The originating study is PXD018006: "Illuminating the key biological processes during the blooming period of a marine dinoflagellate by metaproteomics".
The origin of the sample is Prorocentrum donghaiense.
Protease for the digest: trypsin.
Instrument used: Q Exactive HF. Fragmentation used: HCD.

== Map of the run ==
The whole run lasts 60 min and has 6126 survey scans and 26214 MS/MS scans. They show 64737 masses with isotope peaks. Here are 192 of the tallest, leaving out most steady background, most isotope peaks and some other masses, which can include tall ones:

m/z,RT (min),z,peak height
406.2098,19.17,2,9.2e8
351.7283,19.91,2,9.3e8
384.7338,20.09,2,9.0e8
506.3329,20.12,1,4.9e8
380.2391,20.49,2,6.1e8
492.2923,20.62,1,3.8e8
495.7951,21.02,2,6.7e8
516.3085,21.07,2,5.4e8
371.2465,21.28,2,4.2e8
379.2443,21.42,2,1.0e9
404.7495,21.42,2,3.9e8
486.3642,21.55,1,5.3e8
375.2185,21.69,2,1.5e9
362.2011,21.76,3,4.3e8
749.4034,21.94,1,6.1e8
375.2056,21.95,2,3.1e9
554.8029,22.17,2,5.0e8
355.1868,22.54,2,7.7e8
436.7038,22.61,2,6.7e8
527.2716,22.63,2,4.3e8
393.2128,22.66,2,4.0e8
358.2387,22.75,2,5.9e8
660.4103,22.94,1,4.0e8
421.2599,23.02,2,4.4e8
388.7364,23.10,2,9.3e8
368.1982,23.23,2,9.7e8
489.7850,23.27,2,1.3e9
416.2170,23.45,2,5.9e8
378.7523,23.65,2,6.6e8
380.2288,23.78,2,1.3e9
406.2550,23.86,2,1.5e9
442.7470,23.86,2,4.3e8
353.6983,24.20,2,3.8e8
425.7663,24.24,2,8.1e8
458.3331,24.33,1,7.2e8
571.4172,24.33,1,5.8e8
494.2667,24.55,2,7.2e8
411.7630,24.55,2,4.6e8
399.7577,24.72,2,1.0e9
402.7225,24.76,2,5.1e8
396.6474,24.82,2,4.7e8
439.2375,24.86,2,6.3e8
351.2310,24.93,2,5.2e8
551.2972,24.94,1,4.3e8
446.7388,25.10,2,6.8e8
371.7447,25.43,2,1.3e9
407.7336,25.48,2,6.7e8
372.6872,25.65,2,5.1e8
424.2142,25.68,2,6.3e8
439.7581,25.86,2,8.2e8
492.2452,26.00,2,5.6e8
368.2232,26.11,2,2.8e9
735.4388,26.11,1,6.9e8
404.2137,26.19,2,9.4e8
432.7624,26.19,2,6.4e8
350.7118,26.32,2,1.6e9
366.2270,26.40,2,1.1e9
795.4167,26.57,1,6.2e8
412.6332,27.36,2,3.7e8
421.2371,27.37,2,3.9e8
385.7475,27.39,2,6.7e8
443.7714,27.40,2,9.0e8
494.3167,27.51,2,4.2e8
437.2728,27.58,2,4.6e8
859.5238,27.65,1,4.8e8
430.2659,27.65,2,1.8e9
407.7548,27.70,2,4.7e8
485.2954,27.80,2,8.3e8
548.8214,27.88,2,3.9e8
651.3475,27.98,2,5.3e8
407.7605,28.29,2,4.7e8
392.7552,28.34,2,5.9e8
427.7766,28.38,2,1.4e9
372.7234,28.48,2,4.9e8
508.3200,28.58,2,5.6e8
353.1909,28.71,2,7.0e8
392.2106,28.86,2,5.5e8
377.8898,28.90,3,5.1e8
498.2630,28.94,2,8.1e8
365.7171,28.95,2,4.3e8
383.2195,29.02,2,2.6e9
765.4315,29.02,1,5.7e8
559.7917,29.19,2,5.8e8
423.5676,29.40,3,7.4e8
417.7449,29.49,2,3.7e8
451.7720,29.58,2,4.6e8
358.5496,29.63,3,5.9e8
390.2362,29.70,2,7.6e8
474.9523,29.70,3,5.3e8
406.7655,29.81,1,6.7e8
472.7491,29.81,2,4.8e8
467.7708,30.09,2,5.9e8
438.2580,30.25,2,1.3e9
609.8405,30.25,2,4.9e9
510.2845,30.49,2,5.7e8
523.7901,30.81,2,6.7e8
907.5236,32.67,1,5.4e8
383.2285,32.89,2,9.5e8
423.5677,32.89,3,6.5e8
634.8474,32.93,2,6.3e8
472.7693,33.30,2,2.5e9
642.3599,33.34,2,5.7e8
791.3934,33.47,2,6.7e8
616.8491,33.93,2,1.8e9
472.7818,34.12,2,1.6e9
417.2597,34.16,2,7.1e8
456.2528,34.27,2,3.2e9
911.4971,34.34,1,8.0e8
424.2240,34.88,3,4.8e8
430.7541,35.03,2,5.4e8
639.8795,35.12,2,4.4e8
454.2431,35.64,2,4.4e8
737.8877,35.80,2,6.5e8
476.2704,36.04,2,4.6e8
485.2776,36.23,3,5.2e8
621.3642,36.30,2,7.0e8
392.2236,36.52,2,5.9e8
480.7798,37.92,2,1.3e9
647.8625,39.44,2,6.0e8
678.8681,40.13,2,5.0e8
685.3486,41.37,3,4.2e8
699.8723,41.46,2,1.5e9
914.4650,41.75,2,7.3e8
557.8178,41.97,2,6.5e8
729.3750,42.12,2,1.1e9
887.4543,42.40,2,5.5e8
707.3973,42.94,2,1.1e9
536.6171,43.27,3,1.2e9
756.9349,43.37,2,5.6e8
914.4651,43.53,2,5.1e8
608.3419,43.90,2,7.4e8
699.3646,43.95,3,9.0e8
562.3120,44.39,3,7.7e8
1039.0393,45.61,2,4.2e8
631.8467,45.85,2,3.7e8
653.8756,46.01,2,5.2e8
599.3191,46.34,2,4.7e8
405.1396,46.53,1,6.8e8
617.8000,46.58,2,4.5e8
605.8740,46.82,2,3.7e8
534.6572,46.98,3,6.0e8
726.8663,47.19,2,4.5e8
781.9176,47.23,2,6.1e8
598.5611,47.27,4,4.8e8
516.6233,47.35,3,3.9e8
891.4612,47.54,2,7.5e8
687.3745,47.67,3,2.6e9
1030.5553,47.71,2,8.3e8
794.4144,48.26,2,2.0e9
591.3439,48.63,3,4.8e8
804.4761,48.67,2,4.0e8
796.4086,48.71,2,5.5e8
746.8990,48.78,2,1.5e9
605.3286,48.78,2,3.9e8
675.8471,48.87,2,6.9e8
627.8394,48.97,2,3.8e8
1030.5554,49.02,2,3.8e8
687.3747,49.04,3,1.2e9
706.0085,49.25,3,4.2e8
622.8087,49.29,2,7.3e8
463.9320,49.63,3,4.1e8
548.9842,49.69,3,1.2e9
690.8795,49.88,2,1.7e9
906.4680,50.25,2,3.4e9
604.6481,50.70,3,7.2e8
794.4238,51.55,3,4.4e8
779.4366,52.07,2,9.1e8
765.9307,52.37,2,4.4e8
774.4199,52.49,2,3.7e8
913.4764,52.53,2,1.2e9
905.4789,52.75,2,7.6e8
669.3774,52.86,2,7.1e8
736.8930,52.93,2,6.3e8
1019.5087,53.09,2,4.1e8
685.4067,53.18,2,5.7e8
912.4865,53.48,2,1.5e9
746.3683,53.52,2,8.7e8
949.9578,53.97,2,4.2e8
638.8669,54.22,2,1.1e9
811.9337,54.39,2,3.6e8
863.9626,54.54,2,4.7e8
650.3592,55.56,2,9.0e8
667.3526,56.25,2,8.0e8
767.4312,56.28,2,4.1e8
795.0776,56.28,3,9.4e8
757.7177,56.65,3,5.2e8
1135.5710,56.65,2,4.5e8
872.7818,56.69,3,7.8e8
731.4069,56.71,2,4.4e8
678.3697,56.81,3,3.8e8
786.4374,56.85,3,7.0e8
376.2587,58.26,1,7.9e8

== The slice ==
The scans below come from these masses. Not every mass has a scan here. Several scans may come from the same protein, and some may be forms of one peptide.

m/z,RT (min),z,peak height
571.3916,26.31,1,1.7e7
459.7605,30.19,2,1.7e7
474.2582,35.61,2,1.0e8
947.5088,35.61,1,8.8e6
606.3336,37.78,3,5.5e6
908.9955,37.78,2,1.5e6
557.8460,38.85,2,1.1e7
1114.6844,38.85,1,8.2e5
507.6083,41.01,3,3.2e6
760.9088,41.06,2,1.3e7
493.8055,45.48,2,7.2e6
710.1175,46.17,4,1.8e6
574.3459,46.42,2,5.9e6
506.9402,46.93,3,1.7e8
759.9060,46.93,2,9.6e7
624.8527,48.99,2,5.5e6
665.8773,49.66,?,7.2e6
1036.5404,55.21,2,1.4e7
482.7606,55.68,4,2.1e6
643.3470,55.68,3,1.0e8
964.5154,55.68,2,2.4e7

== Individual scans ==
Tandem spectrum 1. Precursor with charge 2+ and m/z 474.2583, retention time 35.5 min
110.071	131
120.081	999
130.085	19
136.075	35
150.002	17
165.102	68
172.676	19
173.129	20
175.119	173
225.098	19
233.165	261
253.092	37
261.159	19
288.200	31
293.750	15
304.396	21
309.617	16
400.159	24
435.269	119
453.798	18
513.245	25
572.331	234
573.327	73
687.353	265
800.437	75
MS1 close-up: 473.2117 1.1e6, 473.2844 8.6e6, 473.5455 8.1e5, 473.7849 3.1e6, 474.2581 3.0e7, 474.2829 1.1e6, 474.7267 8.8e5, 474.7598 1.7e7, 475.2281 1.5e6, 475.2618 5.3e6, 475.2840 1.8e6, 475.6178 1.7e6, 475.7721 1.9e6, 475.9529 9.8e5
What each peak is: y1 +R (175.119), y2 +L (288.200), y3 +F (435.269), y4 +H (572.331), y5 +D (687.353), y6 +L (800.437), b2 +FL (261.159), b4 +DH (513.245), a2 (233.165), int DH-CO (225.098), int DH (253.092), int DHF (400.159), H immonium (110.071), F immonium (120.081)
Proposed peptide: FLDHFLR
Confidence in the match: 99%
Protein: ATP-citrate synthase (PCOR1329_LOCUS11703, A0ABN9QJ18, Prorocentrum cordatum)

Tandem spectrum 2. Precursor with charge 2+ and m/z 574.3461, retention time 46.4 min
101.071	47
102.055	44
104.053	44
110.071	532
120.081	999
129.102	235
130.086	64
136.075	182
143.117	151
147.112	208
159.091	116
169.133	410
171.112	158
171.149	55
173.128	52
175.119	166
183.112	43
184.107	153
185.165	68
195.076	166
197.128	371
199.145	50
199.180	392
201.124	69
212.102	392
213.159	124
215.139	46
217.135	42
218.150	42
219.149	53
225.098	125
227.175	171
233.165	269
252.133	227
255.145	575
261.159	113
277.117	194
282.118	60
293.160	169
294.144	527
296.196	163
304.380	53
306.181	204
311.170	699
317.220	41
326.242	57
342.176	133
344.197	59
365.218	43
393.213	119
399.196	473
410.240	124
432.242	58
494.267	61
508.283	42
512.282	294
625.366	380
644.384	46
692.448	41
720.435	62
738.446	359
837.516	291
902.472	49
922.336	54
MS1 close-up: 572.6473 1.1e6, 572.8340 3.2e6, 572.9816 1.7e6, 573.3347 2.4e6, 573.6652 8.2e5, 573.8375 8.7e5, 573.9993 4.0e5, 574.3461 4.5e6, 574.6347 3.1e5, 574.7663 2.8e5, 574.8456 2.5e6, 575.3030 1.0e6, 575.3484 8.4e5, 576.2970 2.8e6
What each peak is: y2 +HV (255.145), y3 +S (342.176), y4 +G (399.196), y5 +I (512.282), y6 +L (625.366), y7 +L (738.446), y8 +V (837.516), b2 +NP (212.102), b3 +V (311.170), b4 +V (410.240), y5-H2O (494.267), y7-H2O (720.435), b2-NH3 (195.076), b3-H2O (293.160), b3-NH3 (294.144), b4-NH3 (393.213), a2 (184.107), int IG-CO (143.117), int PV-CO (169.133), int IG (171.112), int VV-CO (171.149), int VL-CO (185.165), int PV (197.128), int VV (199.145), int LL-CO (199.180), int VL (213.159), int SH (225.098), int LL (227.175), int GSH (282.118), int PVV (296.196), int VLL (326.242), H immonium (110.071)
Proposed peptide: NPVVLLIGSHV
Confidence in the match: 99%
Protein: RING-type domain-containing protein (PCOR1329_LOCUS39024, A0ABN9TGX0, Prorocentrum cordatum)

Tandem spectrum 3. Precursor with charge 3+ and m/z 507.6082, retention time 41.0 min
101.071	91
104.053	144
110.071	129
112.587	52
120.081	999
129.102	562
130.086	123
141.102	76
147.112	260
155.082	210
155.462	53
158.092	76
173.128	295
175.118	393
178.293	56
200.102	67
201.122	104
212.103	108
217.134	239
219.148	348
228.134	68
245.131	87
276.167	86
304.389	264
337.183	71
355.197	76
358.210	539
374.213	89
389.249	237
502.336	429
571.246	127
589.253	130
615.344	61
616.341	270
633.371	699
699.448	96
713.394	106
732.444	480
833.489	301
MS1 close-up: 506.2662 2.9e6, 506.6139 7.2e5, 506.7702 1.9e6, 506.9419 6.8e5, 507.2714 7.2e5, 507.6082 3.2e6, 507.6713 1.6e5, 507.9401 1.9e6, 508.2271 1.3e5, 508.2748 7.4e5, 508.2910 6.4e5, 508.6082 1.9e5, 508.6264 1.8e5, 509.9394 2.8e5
What each peak is: y1 +R (175.118), y2 +T (276.167), y3 +L (389.249), y4 +L (502.336), y5 +M (633.371), y6 +V (732.444), y7 +T (833.489), b2 +QA (200.102), b6 (589.253), y1-NH3 (158.092), y5-NH3 (616.341), y6-NH3++ (358.210), b6-H2O (571.246), a1 (101.071), int VT-CO (173.128), int VT (201.122), int ML-CO (217.134), int ML (245.131), M immonium (104.053)
Proposed peptide: QATSSNVTVMLLTR
Confidence in the match: 99%
Protein: Uncharacterized protein (PCOR1329_LOCUS55610, A0ABN9V8M7, Prorocentrum cordatum)

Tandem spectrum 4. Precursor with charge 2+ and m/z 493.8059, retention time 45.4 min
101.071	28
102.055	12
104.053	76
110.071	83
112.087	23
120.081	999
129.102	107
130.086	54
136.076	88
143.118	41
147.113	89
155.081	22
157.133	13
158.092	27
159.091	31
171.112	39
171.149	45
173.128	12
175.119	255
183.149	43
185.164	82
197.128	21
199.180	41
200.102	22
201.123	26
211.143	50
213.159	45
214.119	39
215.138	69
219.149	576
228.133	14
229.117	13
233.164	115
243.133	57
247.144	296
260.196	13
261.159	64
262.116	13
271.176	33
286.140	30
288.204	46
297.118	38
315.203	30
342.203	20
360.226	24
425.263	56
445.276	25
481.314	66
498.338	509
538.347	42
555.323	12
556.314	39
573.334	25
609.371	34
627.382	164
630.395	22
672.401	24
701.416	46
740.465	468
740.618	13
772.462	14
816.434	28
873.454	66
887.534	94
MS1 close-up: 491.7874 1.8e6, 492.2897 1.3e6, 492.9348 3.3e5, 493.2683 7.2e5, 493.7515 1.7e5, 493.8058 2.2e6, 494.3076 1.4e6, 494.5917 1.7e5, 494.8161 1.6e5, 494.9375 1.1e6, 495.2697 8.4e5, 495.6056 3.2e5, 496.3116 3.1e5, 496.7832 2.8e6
What each peak is: y1 +R (175.119), y2 +L (288.204), y4 +PL (498.338), y5 +E (627.382), y6 +L (740.465), y7 +F (887.534), b2 +VF (247.144), b3 +L (360.226), y1-NH3 (158.092), y2-NH3 (271.176), y4-NH3 (481.314), y5-H2O (609.371), a2 (219.149), int PL-CO (183.149), int PL (211.143), int LE-CO (215.138), int FL-CO (233.164), int LE (243.133), int FL (261.159), E immonium (102.055), R-NH3 immonium (112.087), F immonium (120.081)
Proposed peptide: VFLEPLLR
Confidence in the match: 99%
Protein: Phosphoribulokinase/uridine kinase domain-containing protein (PCOR1329_LOCUS60674, A0ABN9VT54, Prorocentrum cordatum)

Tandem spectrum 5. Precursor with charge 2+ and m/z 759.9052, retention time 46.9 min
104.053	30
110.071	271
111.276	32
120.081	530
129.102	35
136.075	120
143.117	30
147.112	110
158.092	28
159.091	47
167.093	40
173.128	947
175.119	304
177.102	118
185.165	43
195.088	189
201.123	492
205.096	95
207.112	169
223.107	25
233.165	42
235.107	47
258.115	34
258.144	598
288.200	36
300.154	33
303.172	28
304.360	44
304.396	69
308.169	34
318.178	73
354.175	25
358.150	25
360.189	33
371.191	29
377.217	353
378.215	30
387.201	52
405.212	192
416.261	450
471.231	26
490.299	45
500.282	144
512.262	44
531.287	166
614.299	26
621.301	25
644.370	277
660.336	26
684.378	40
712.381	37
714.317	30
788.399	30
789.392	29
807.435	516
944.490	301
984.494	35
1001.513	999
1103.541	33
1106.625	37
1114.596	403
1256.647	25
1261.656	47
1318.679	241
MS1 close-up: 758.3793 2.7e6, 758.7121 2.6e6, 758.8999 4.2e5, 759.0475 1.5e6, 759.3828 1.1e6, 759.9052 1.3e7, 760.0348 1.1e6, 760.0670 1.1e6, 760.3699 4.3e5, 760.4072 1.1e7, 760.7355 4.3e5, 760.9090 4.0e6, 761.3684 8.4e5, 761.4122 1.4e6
What each peak is: y1 +R (175.119), y2 +L (288.200), y3 +Q (416.261), y4 +D (531.287), y5 +L (644.370), y6 +Y (807.435), y7 +H (944.490), y8 +G (1001.513), y9 +I (1114.596), y10 +F (1261.656), y11 +G (1318.679), b2 +SI (201.123), b3 +G (258.144), b4 +F (405.212), b7 +IGH (712.381), b10 +YLD (1103.541), y1-NH3 (158.092), y8-NH3 (984.494), b4-H2O (387.201), b5-H2O (500.282), a2 (173.128), a4 (377.217), a7 (684.378), int GH-CO (167.093), int GF-CO (177.102), int GH (195.088), int GF (205.096), int IGH (308.169), int IGF (318.178), int GHY (358.150), int IGHY (471.231), H immonium (110.071), F immonium (120.081), Y immonium (136.075)
Proposed peptide: SIGFIGHYLDQLR
Confidence in the match: 99%
Protein: ATP-citrate synthase (PCOR1329_LOCUS11703, A0ABN9QJ18, Prorocentrum cordatum)

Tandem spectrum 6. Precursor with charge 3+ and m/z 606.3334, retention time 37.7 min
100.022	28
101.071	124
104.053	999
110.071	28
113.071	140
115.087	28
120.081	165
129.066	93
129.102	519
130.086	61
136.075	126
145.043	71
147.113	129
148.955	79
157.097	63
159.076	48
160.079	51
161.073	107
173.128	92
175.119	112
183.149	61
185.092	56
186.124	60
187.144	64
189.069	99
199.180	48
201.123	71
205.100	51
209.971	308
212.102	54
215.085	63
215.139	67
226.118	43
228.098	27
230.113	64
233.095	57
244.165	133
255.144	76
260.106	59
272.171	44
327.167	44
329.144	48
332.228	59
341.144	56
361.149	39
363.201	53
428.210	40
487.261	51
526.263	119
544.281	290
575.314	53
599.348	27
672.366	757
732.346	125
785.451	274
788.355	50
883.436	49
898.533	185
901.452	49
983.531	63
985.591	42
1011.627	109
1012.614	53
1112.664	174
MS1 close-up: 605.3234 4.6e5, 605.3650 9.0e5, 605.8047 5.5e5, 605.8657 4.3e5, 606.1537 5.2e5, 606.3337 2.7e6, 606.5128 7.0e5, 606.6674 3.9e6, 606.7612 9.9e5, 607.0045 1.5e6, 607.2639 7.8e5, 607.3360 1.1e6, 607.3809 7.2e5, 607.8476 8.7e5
What each peak is: y1 +K (147.113), y3 +GK (332.228), y5 +NE (575.314), y6 +P (672.366), y7 +L (785.451), y8 +L (898.533), y9 +L (1011.627), y10 +T (1112.664), b2 +AG (129.066), b3 +M (260.106), b4 +T (361.149), y1-H2O (129.102), y1-NH3 (130.086), b9-H2O (788.355), b10-H2O (901.452), a2 (101.071), int TG (159.076), int GM-CO (161.073), int VT-CO (173.128), int GK (186.124), int TL-CO (187.144), int GM (189.069), int VT (201.123), int MT-CO (205.100), int PN (212.102), int MT-H2O (215.085), int TL (215.139), int MT (233.095), int PNE (341.144), int PNEGK (526.263), M immonium (104.053)
Proposed peptide: AGMTGTSVTLLLPNEGKK
Confidence in the match: 99%
Protein: RNA helicase (PCOR1329_LOCUS23537, A0ABN9RTA6, Prorocentrum cordatum)

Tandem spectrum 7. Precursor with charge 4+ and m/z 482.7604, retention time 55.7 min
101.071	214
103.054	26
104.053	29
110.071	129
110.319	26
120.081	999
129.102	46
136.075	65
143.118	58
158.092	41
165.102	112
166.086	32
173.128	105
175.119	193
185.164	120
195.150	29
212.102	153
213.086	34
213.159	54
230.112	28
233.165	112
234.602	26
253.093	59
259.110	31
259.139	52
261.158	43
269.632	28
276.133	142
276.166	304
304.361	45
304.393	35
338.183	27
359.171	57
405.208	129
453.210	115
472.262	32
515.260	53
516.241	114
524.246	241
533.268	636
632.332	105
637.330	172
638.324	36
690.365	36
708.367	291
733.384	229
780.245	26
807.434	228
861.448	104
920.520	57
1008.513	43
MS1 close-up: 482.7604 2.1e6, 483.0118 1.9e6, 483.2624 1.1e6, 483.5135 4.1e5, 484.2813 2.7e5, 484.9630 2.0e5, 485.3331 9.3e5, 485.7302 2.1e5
What each peak is: no ion series assigned
Proposed peptide: not identified

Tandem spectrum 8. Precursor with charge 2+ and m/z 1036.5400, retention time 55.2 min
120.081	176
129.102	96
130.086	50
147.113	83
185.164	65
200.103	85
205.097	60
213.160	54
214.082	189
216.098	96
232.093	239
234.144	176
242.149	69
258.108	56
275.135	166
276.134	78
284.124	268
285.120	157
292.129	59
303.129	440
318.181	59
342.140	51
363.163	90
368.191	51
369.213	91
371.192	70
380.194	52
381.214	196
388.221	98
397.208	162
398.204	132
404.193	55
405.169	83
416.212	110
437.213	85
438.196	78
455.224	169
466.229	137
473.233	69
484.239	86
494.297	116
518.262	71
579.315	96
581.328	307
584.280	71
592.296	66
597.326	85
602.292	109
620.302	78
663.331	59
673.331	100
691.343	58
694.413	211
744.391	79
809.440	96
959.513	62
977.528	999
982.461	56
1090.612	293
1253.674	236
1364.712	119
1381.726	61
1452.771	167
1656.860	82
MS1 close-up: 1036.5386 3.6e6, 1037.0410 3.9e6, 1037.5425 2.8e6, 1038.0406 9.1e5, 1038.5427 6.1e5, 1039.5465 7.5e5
What each peak is: y1 +K (147.113), y2 +S (234.144), y3 +F (381.214), y4 +L (494.297), y5 +S (581.328), y6 +I (694.413), y7 +D (809.440), y9 +PA (977.528), y10 +L (1090.612), y11 +Y (1253.674), y12 +Q (1381.726), y13 +A (1452.771), y15 +GF (1656.860), b3 +SSG (232.093), b4 +A (303.129), b5 +L (416.212), b6 +G (473.233), b7 +F (620.302), b8 +A (691.343), b10 +QY (982.461), y1-H2O (129.102), y1-NH3 (130.086), y9-H2O (959.513), y12-NH3 (1364.712), b3-H2O (214.082), b4-H2O (285.120), b5-H2O (398.204), b6-H2O (455.224), b7-H2O (602.292), b8-H2O (673.331), a4 (275.135), a5 (388.221), int AQ (200.103), int GF (205.097), int SGA (216.098), int GAL (242.149), int GFA (276.134), int PAD (284.124), int QY (292.129), int LGF (318.181), int AQY (363.163), int LPAD (397.208), int GFAQ (404.193), int PADIS (484.239), int PADISL (597.326), F immonium (120.081)
Proposed peptide: SSGALGFAQYLPADISLFSK
Confidence in the match: 99%
Protein: Peptidase M41 domain-containing protein (PCOR1329_LOCUS22116, A0ABN9RRF4, Prorocentrum cordatum)

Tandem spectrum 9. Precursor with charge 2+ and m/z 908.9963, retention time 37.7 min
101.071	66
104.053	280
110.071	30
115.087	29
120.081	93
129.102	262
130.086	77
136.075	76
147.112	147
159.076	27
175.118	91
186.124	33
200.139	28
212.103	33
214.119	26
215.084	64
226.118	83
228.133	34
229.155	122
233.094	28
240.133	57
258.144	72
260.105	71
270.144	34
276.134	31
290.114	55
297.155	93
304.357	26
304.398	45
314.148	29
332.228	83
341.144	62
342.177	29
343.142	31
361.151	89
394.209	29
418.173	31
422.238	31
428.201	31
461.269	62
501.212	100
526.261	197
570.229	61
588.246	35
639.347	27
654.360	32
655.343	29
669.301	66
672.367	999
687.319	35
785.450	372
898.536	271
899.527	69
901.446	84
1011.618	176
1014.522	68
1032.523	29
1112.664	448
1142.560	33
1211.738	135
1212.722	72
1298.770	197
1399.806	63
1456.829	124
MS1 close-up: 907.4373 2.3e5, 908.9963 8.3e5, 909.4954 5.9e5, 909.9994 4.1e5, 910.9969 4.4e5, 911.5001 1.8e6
Same neutral mass as scan 6, in a different charge state and at about the same time. Shared peaks include that scan's b4, y1, y3, y6, y7, y8, y9 and y10.
What each peak is: y1 +K (147.112), y3 +GK (332.228), y4 +E (461.269), y6 +PN (672.367), y7 +L (785.450), y8 +L (898.536), y9 +L (1011.618), y10 +T (1112.664), y11 +V (1211.738), y12 +S (1298.770), y13 +T (1399.806), y14 +G (1456.829), b3 +AGM (260.105), b4 +T (361.151), b5 +G (418.173), b11 (1032.523), y1-H2O (129.102), y1-NH3 (130.086), y6-H2O (654.360), y6-NH3 (655.343), b4-H2O (343.142), b6-H2O (501.212), b7-H2O (588.246), b8-H2O (687.319), b10-H2O (901.446), b11-H2O (1014.522), a2 (101.071), int TG (159.076), int GK (186.124), int PN (212.103), int MT-H2O (215.084), int MT (233.094), int GMT (290.114), int PNE (341.144), int PNEGK (526.261), M immonium (104.053)
Proposed peptide: AGMTGTSVTLLLPNEGKK
Confidence in the match: 99%
Protein: RNA helicase (PCOR1329_LOCUS23537, A0ABN9RTA6, Prorocentrum cordatum)

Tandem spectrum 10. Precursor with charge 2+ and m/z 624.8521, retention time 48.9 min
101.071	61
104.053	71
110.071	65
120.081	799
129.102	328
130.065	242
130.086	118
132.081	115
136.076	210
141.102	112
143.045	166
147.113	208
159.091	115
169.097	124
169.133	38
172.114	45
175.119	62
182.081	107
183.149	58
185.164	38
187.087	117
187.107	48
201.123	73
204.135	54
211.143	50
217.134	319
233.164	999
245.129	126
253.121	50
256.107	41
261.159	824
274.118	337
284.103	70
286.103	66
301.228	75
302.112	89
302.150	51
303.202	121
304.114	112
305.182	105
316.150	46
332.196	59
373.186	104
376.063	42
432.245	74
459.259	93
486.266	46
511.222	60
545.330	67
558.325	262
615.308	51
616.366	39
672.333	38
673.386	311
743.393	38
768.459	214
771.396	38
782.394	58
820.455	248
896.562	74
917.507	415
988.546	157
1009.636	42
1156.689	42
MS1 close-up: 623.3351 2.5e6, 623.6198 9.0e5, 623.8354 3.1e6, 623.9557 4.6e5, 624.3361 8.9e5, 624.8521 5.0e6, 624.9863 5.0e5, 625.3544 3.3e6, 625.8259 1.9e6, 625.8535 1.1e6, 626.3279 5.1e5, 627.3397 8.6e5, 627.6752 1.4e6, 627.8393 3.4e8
What each peak is: y1 +K (147.113), y3 +GV (303.202), y4 +E (432.245), y5 +L (545.330), y6 +A (616.366), y7 +G (673.386), y8 +F (820.455), y9 +P (917.507), y9++ (459.259), y10 +A (988.546), b2 +LF (261.159), b3 +A (332.196), y1-H2O (129.102), y1-NH3 (130.086), y10-NH3++ (486.266), a2 (233.164), int AP-CO (141.102), int AP (169.097), int PF-CO (217.134), int PF (245.129), int PFG (302.150), int APFG (373.186), int PFGALE (615.308), F immonium (120.081)
Proposed peptide: LFAPFGALEGVK
Confidence in the match: 99%
Protein: RRM domain-containing protein (PCOR1329_LOCUS24584, A0ABN9RXH1, Prorocentrum cordatum)

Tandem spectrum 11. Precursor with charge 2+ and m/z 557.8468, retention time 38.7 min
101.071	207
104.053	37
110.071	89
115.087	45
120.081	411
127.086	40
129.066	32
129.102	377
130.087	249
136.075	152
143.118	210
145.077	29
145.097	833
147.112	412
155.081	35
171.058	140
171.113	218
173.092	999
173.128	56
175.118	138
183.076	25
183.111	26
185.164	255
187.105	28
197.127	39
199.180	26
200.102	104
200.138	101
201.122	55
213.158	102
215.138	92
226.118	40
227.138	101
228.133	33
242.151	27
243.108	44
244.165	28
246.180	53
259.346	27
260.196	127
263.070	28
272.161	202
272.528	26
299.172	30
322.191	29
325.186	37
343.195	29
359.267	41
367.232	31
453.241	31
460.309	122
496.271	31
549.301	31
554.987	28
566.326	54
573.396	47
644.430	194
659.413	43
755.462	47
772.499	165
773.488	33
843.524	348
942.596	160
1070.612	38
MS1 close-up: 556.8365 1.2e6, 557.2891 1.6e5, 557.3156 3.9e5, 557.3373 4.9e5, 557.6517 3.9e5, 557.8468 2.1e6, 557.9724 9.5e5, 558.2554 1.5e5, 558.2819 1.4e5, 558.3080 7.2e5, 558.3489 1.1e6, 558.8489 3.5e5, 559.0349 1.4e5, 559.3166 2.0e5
What each peak is: y1 +K (147.112), y2 +L (260.196), y3 +V (359.267), y4 +T (460.309), y5 +L (573.396), y6 +A (644.430), y7 +Q (772.499), y8 +A (843.524), y9 +V (942.596), b2 +TA (173.092), b3 +V (272.161), b4 +A (343.195), y1-H2O (129.102), y1-NH3 (130.087), y7-NH3 (755.462), b2-H2O (155.081), b4-H2O (325.186), b5-H2O (453.241), a2 (145.097), a3 (244.165), int AV-CO (143.118), int AV (171.113), int TV-CO (173.128), int TV-H2O (183.111), int VL-CO (185.164), int LT-H2O (197.127), int AQ (200.102), int TV (201.122), int VL (213.158), int LT (215.138), int AVA (242.151), int VAQ (299.172), Q immonium (101.071)
Proposed peptide: TAVAQALTVLK
Confidence in the match: 99%
Protein: Uncharacterized protein (PCOR1329_LOCUS41993, A0ABN9TTW1, Prorocentrum cordatum)

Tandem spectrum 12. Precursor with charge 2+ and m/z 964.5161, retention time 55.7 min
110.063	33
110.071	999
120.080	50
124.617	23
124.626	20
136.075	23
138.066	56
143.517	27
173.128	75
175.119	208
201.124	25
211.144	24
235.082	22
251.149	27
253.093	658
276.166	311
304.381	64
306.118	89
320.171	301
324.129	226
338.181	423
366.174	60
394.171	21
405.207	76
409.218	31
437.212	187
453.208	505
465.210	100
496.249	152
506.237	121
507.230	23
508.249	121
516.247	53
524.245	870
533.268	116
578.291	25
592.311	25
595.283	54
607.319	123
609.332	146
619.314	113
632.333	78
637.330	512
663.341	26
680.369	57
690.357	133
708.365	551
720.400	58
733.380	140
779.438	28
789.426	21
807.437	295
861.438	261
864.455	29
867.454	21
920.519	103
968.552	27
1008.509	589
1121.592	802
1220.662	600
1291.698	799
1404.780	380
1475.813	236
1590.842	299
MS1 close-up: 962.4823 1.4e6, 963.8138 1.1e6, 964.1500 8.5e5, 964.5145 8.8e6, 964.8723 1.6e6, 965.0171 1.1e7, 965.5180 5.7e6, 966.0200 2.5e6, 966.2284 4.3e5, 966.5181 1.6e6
What each peak is: no ion series assigned
Proposed peptide: no peptide assigned

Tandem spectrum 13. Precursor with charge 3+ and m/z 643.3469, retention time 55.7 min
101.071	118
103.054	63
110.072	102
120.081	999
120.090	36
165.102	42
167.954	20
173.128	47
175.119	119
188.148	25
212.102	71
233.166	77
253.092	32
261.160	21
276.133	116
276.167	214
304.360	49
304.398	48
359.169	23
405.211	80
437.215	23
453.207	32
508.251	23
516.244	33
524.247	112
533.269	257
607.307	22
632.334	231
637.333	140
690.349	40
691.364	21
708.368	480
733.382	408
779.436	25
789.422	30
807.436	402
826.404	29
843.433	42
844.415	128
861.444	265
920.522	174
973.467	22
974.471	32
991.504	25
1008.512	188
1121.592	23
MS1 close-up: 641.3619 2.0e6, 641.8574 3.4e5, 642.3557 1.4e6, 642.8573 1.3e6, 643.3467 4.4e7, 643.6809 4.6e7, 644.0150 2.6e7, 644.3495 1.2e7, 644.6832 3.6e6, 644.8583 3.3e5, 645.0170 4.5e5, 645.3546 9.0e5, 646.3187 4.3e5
What each peak is: no ion series assigned
Proposed peptide: unidentified

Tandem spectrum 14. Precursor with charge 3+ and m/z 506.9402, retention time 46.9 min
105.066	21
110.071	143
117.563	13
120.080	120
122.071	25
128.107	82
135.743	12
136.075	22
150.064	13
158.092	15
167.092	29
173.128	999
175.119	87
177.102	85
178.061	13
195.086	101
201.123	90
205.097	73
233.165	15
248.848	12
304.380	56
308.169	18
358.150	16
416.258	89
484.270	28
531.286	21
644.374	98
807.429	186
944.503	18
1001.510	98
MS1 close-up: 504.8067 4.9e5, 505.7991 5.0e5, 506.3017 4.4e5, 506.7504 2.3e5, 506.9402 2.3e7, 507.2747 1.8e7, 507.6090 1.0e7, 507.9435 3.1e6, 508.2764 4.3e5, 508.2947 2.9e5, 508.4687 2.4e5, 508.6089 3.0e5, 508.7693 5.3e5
Same neutral mass as scan 5, at another charge and at about the same time. The peaks in common include scan 5's b2, y1, y3, y4, y5, y6, y7 and y8.
What each peak is: y1 +R (175.119), y3 +QL (416.258), y4 +D (531.286), y5 +L (644.374), y6 +Y (807.429), y7 +H (944.503), y8 +G (1001.510), b2 +SI (201.123), y1-NH3 (158.092), a2 (173.128), int GH-CO (167.092), int GF-CO (177.102), int GH (195.086), int GF (205.097), int IGH (308.169), int GHY (358.150), H immonium (110.071), F immonium (120.080), Y immonium (136.075)
Proposed peptide: SIGFIGHYLDQLR
Confidence in the match: 99%
Protein: ATP-citrate synthase (PCOR1329_LOCUS11703, A0ABN9QJ18, Prorocentrum cordatum)

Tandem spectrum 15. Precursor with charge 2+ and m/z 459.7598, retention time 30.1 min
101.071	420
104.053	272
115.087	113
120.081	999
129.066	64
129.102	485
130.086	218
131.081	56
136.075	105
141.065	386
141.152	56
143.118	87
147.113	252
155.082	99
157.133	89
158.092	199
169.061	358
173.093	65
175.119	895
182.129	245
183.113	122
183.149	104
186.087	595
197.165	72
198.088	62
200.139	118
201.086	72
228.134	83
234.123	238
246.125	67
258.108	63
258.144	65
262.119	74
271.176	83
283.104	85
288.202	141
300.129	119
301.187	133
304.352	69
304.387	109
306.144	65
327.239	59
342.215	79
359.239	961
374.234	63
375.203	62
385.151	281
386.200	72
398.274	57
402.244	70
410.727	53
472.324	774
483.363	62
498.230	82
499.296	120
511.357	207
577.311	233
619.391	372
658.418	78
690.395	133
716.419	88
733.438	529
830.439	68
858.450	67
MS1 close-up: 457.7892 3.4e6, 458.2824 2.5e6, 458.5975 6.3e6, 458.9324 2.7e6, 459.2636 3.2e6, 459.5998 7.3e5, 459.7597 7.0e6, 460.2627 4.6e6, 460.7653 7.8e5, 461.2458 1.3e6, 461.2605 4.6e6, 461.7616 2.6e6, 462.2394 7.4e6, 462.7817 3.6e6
What each peak is: no ion series assigned
Proposed peptide: no peptide assigned

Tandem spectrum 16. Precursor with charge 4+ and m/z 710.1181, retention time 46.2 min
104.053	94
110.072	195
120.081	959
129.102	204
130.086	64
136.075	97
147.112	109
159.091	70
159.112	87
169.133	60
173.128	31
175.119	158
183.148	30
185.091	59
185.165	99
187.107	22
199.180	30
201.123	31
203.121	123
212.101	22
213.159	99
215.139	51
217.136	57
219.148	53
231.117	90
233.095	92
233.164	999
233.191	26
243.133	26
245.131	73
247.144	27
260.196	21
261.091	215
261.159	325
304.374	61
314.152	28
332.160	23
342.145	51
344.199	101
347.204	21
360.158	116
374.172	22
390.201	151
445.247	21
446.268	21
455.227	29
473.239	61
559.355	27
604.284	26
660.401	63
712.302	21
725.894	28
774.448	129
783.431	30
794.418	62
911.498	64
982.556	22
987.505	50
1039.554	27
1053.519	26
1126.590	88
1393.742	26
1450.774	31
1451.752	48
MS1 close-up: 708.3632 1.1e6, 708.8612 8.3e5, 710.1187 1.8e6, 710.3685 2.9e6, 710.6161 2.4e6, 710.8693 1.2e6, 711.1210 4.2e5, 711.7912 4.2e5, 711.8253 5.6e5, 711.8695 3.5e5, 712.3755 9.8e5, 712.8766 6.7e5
What each peak is: y1 +R (175.119), y3 +TA (347.204), y4 +V (446.268), y5 +I (559.355), y6 +T (660.401), y7 +N (774.448), y8 +H (911.498), y9 +A (982.556), y10 +G (1039.554), y11 +S (1126.590), y14 +PAV (1393.742), y15 +G (1450.774), y15++ (725.894), y16++ +H (794.418), y20++ (987.505), b2 +FI (261.159), b3 +E (390.201), a2 (233.164), int VS-CO (159.112), int VT-CO (173.128), int VL-CO (185.165), int VS (187.107), int VT (201.123), int MV-CO (203.121), int VL (213.159), int TI (215.139), int LM-CO (217.136), int MV (231.117), int EM-CO (233.095), int IE (243.133), int LM (245.131), int EM (261.091), int MVT-H2O (314.152), int MVT (332.160), int EMV-H2O (342.145), int MVL (344.199), int EMV (360.158), int IEM (374.172), int LMVT (445.247), int IEMV (473.239), M immonium (104.053), H immonium (110.072), F immonium (120.081)
Proposed peptide: FIEMVLMVTADHGPAVSGAHNTIVTAR
Confidence in the match: 90%

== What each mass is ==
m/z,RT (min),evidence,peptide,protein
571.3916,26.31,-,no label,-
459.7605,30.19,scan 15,no label,-
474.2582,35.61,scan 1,FLDHFLR,ATP-citrate synthase (A0ABN9QJ18)
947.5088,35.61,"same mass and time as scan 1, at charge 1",FLDHFLR,ATP-citrate synthase (A0ABN9QJ18)
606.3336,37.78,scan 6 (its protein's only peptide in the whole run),AGMTGTSVTLLLPNEGKK,RNA helicase (A0ABN9RTA6) (rests on one peptide)
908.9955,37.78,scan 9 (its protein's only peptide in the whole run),AGMTGTSVTLLLPNEGKK,RNA helicase (A0ABN9RTA6) (rests on one peptide)
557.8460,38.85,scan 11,TAVAQALTVLK,Uncharacterized protein (A0ABN9TTW1)
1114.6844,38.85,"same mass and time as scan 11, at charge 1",TAVAQALTVLK,Uncharacterized protein (A0ABN9TTW1)
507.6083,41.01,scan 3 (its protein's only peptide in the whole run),QATSSNVTVMLLTR,Uncharacterized protein (A0ABN9V8M7) (rests on one peptide)
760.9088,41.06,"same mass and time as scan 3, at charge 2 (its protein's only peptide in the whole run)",QATSSNVTVMLLTR,Uncharacterized protein (A0ABN9V8M7) (rests on one peptide)
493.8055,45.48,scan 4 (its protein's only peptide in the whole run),VFLEPLLR,Phosphoribulokinase/uridine kinase domain-containing protein (A0ABN9VT54) (rests on one peptide)
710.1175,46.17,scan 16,FIEMVLMVTADHGPAVSGAHNTIVTAR,-
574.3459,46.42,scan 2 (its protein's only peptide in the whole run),NPVVLLIGSHV,RING-type domain-containing protein (A0ABN9TGX0) (rests on one peptide)
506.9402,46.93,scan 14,SIGFIGHYLDQLR,ATP-citrate synthase (A0ABN9QJ18)
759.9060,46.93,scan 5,SIGFIGHYLDQLR,ATP-citrate synthase (A0ABN9QJ18)
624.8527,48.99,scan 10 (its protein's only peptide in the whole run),LFAPFGALEGVK,RRM domain-containing protein (A0ABN9RXH1) (rests on one peptide)
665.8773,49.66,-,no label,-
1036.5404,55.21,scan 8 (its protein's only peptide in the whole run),SSGALGFAQYLPADISLFSK,Peptidase M41 domain-containing protein (A0ABN9RRF4) (rests on one peptide)
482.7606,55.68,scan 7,no label,-
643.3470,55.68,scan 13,no label,-
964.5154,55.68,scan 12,no label,-

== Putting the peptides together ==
- Scans 1, 5 and 14: 2 peptides of ATP-citrate synthase (PCOR1329_LOCUS11703, A0ABN9QJ18, Prorocentrum cordatum). These scans cover residues 680-686 and 1049-1061 of its 1084 residues.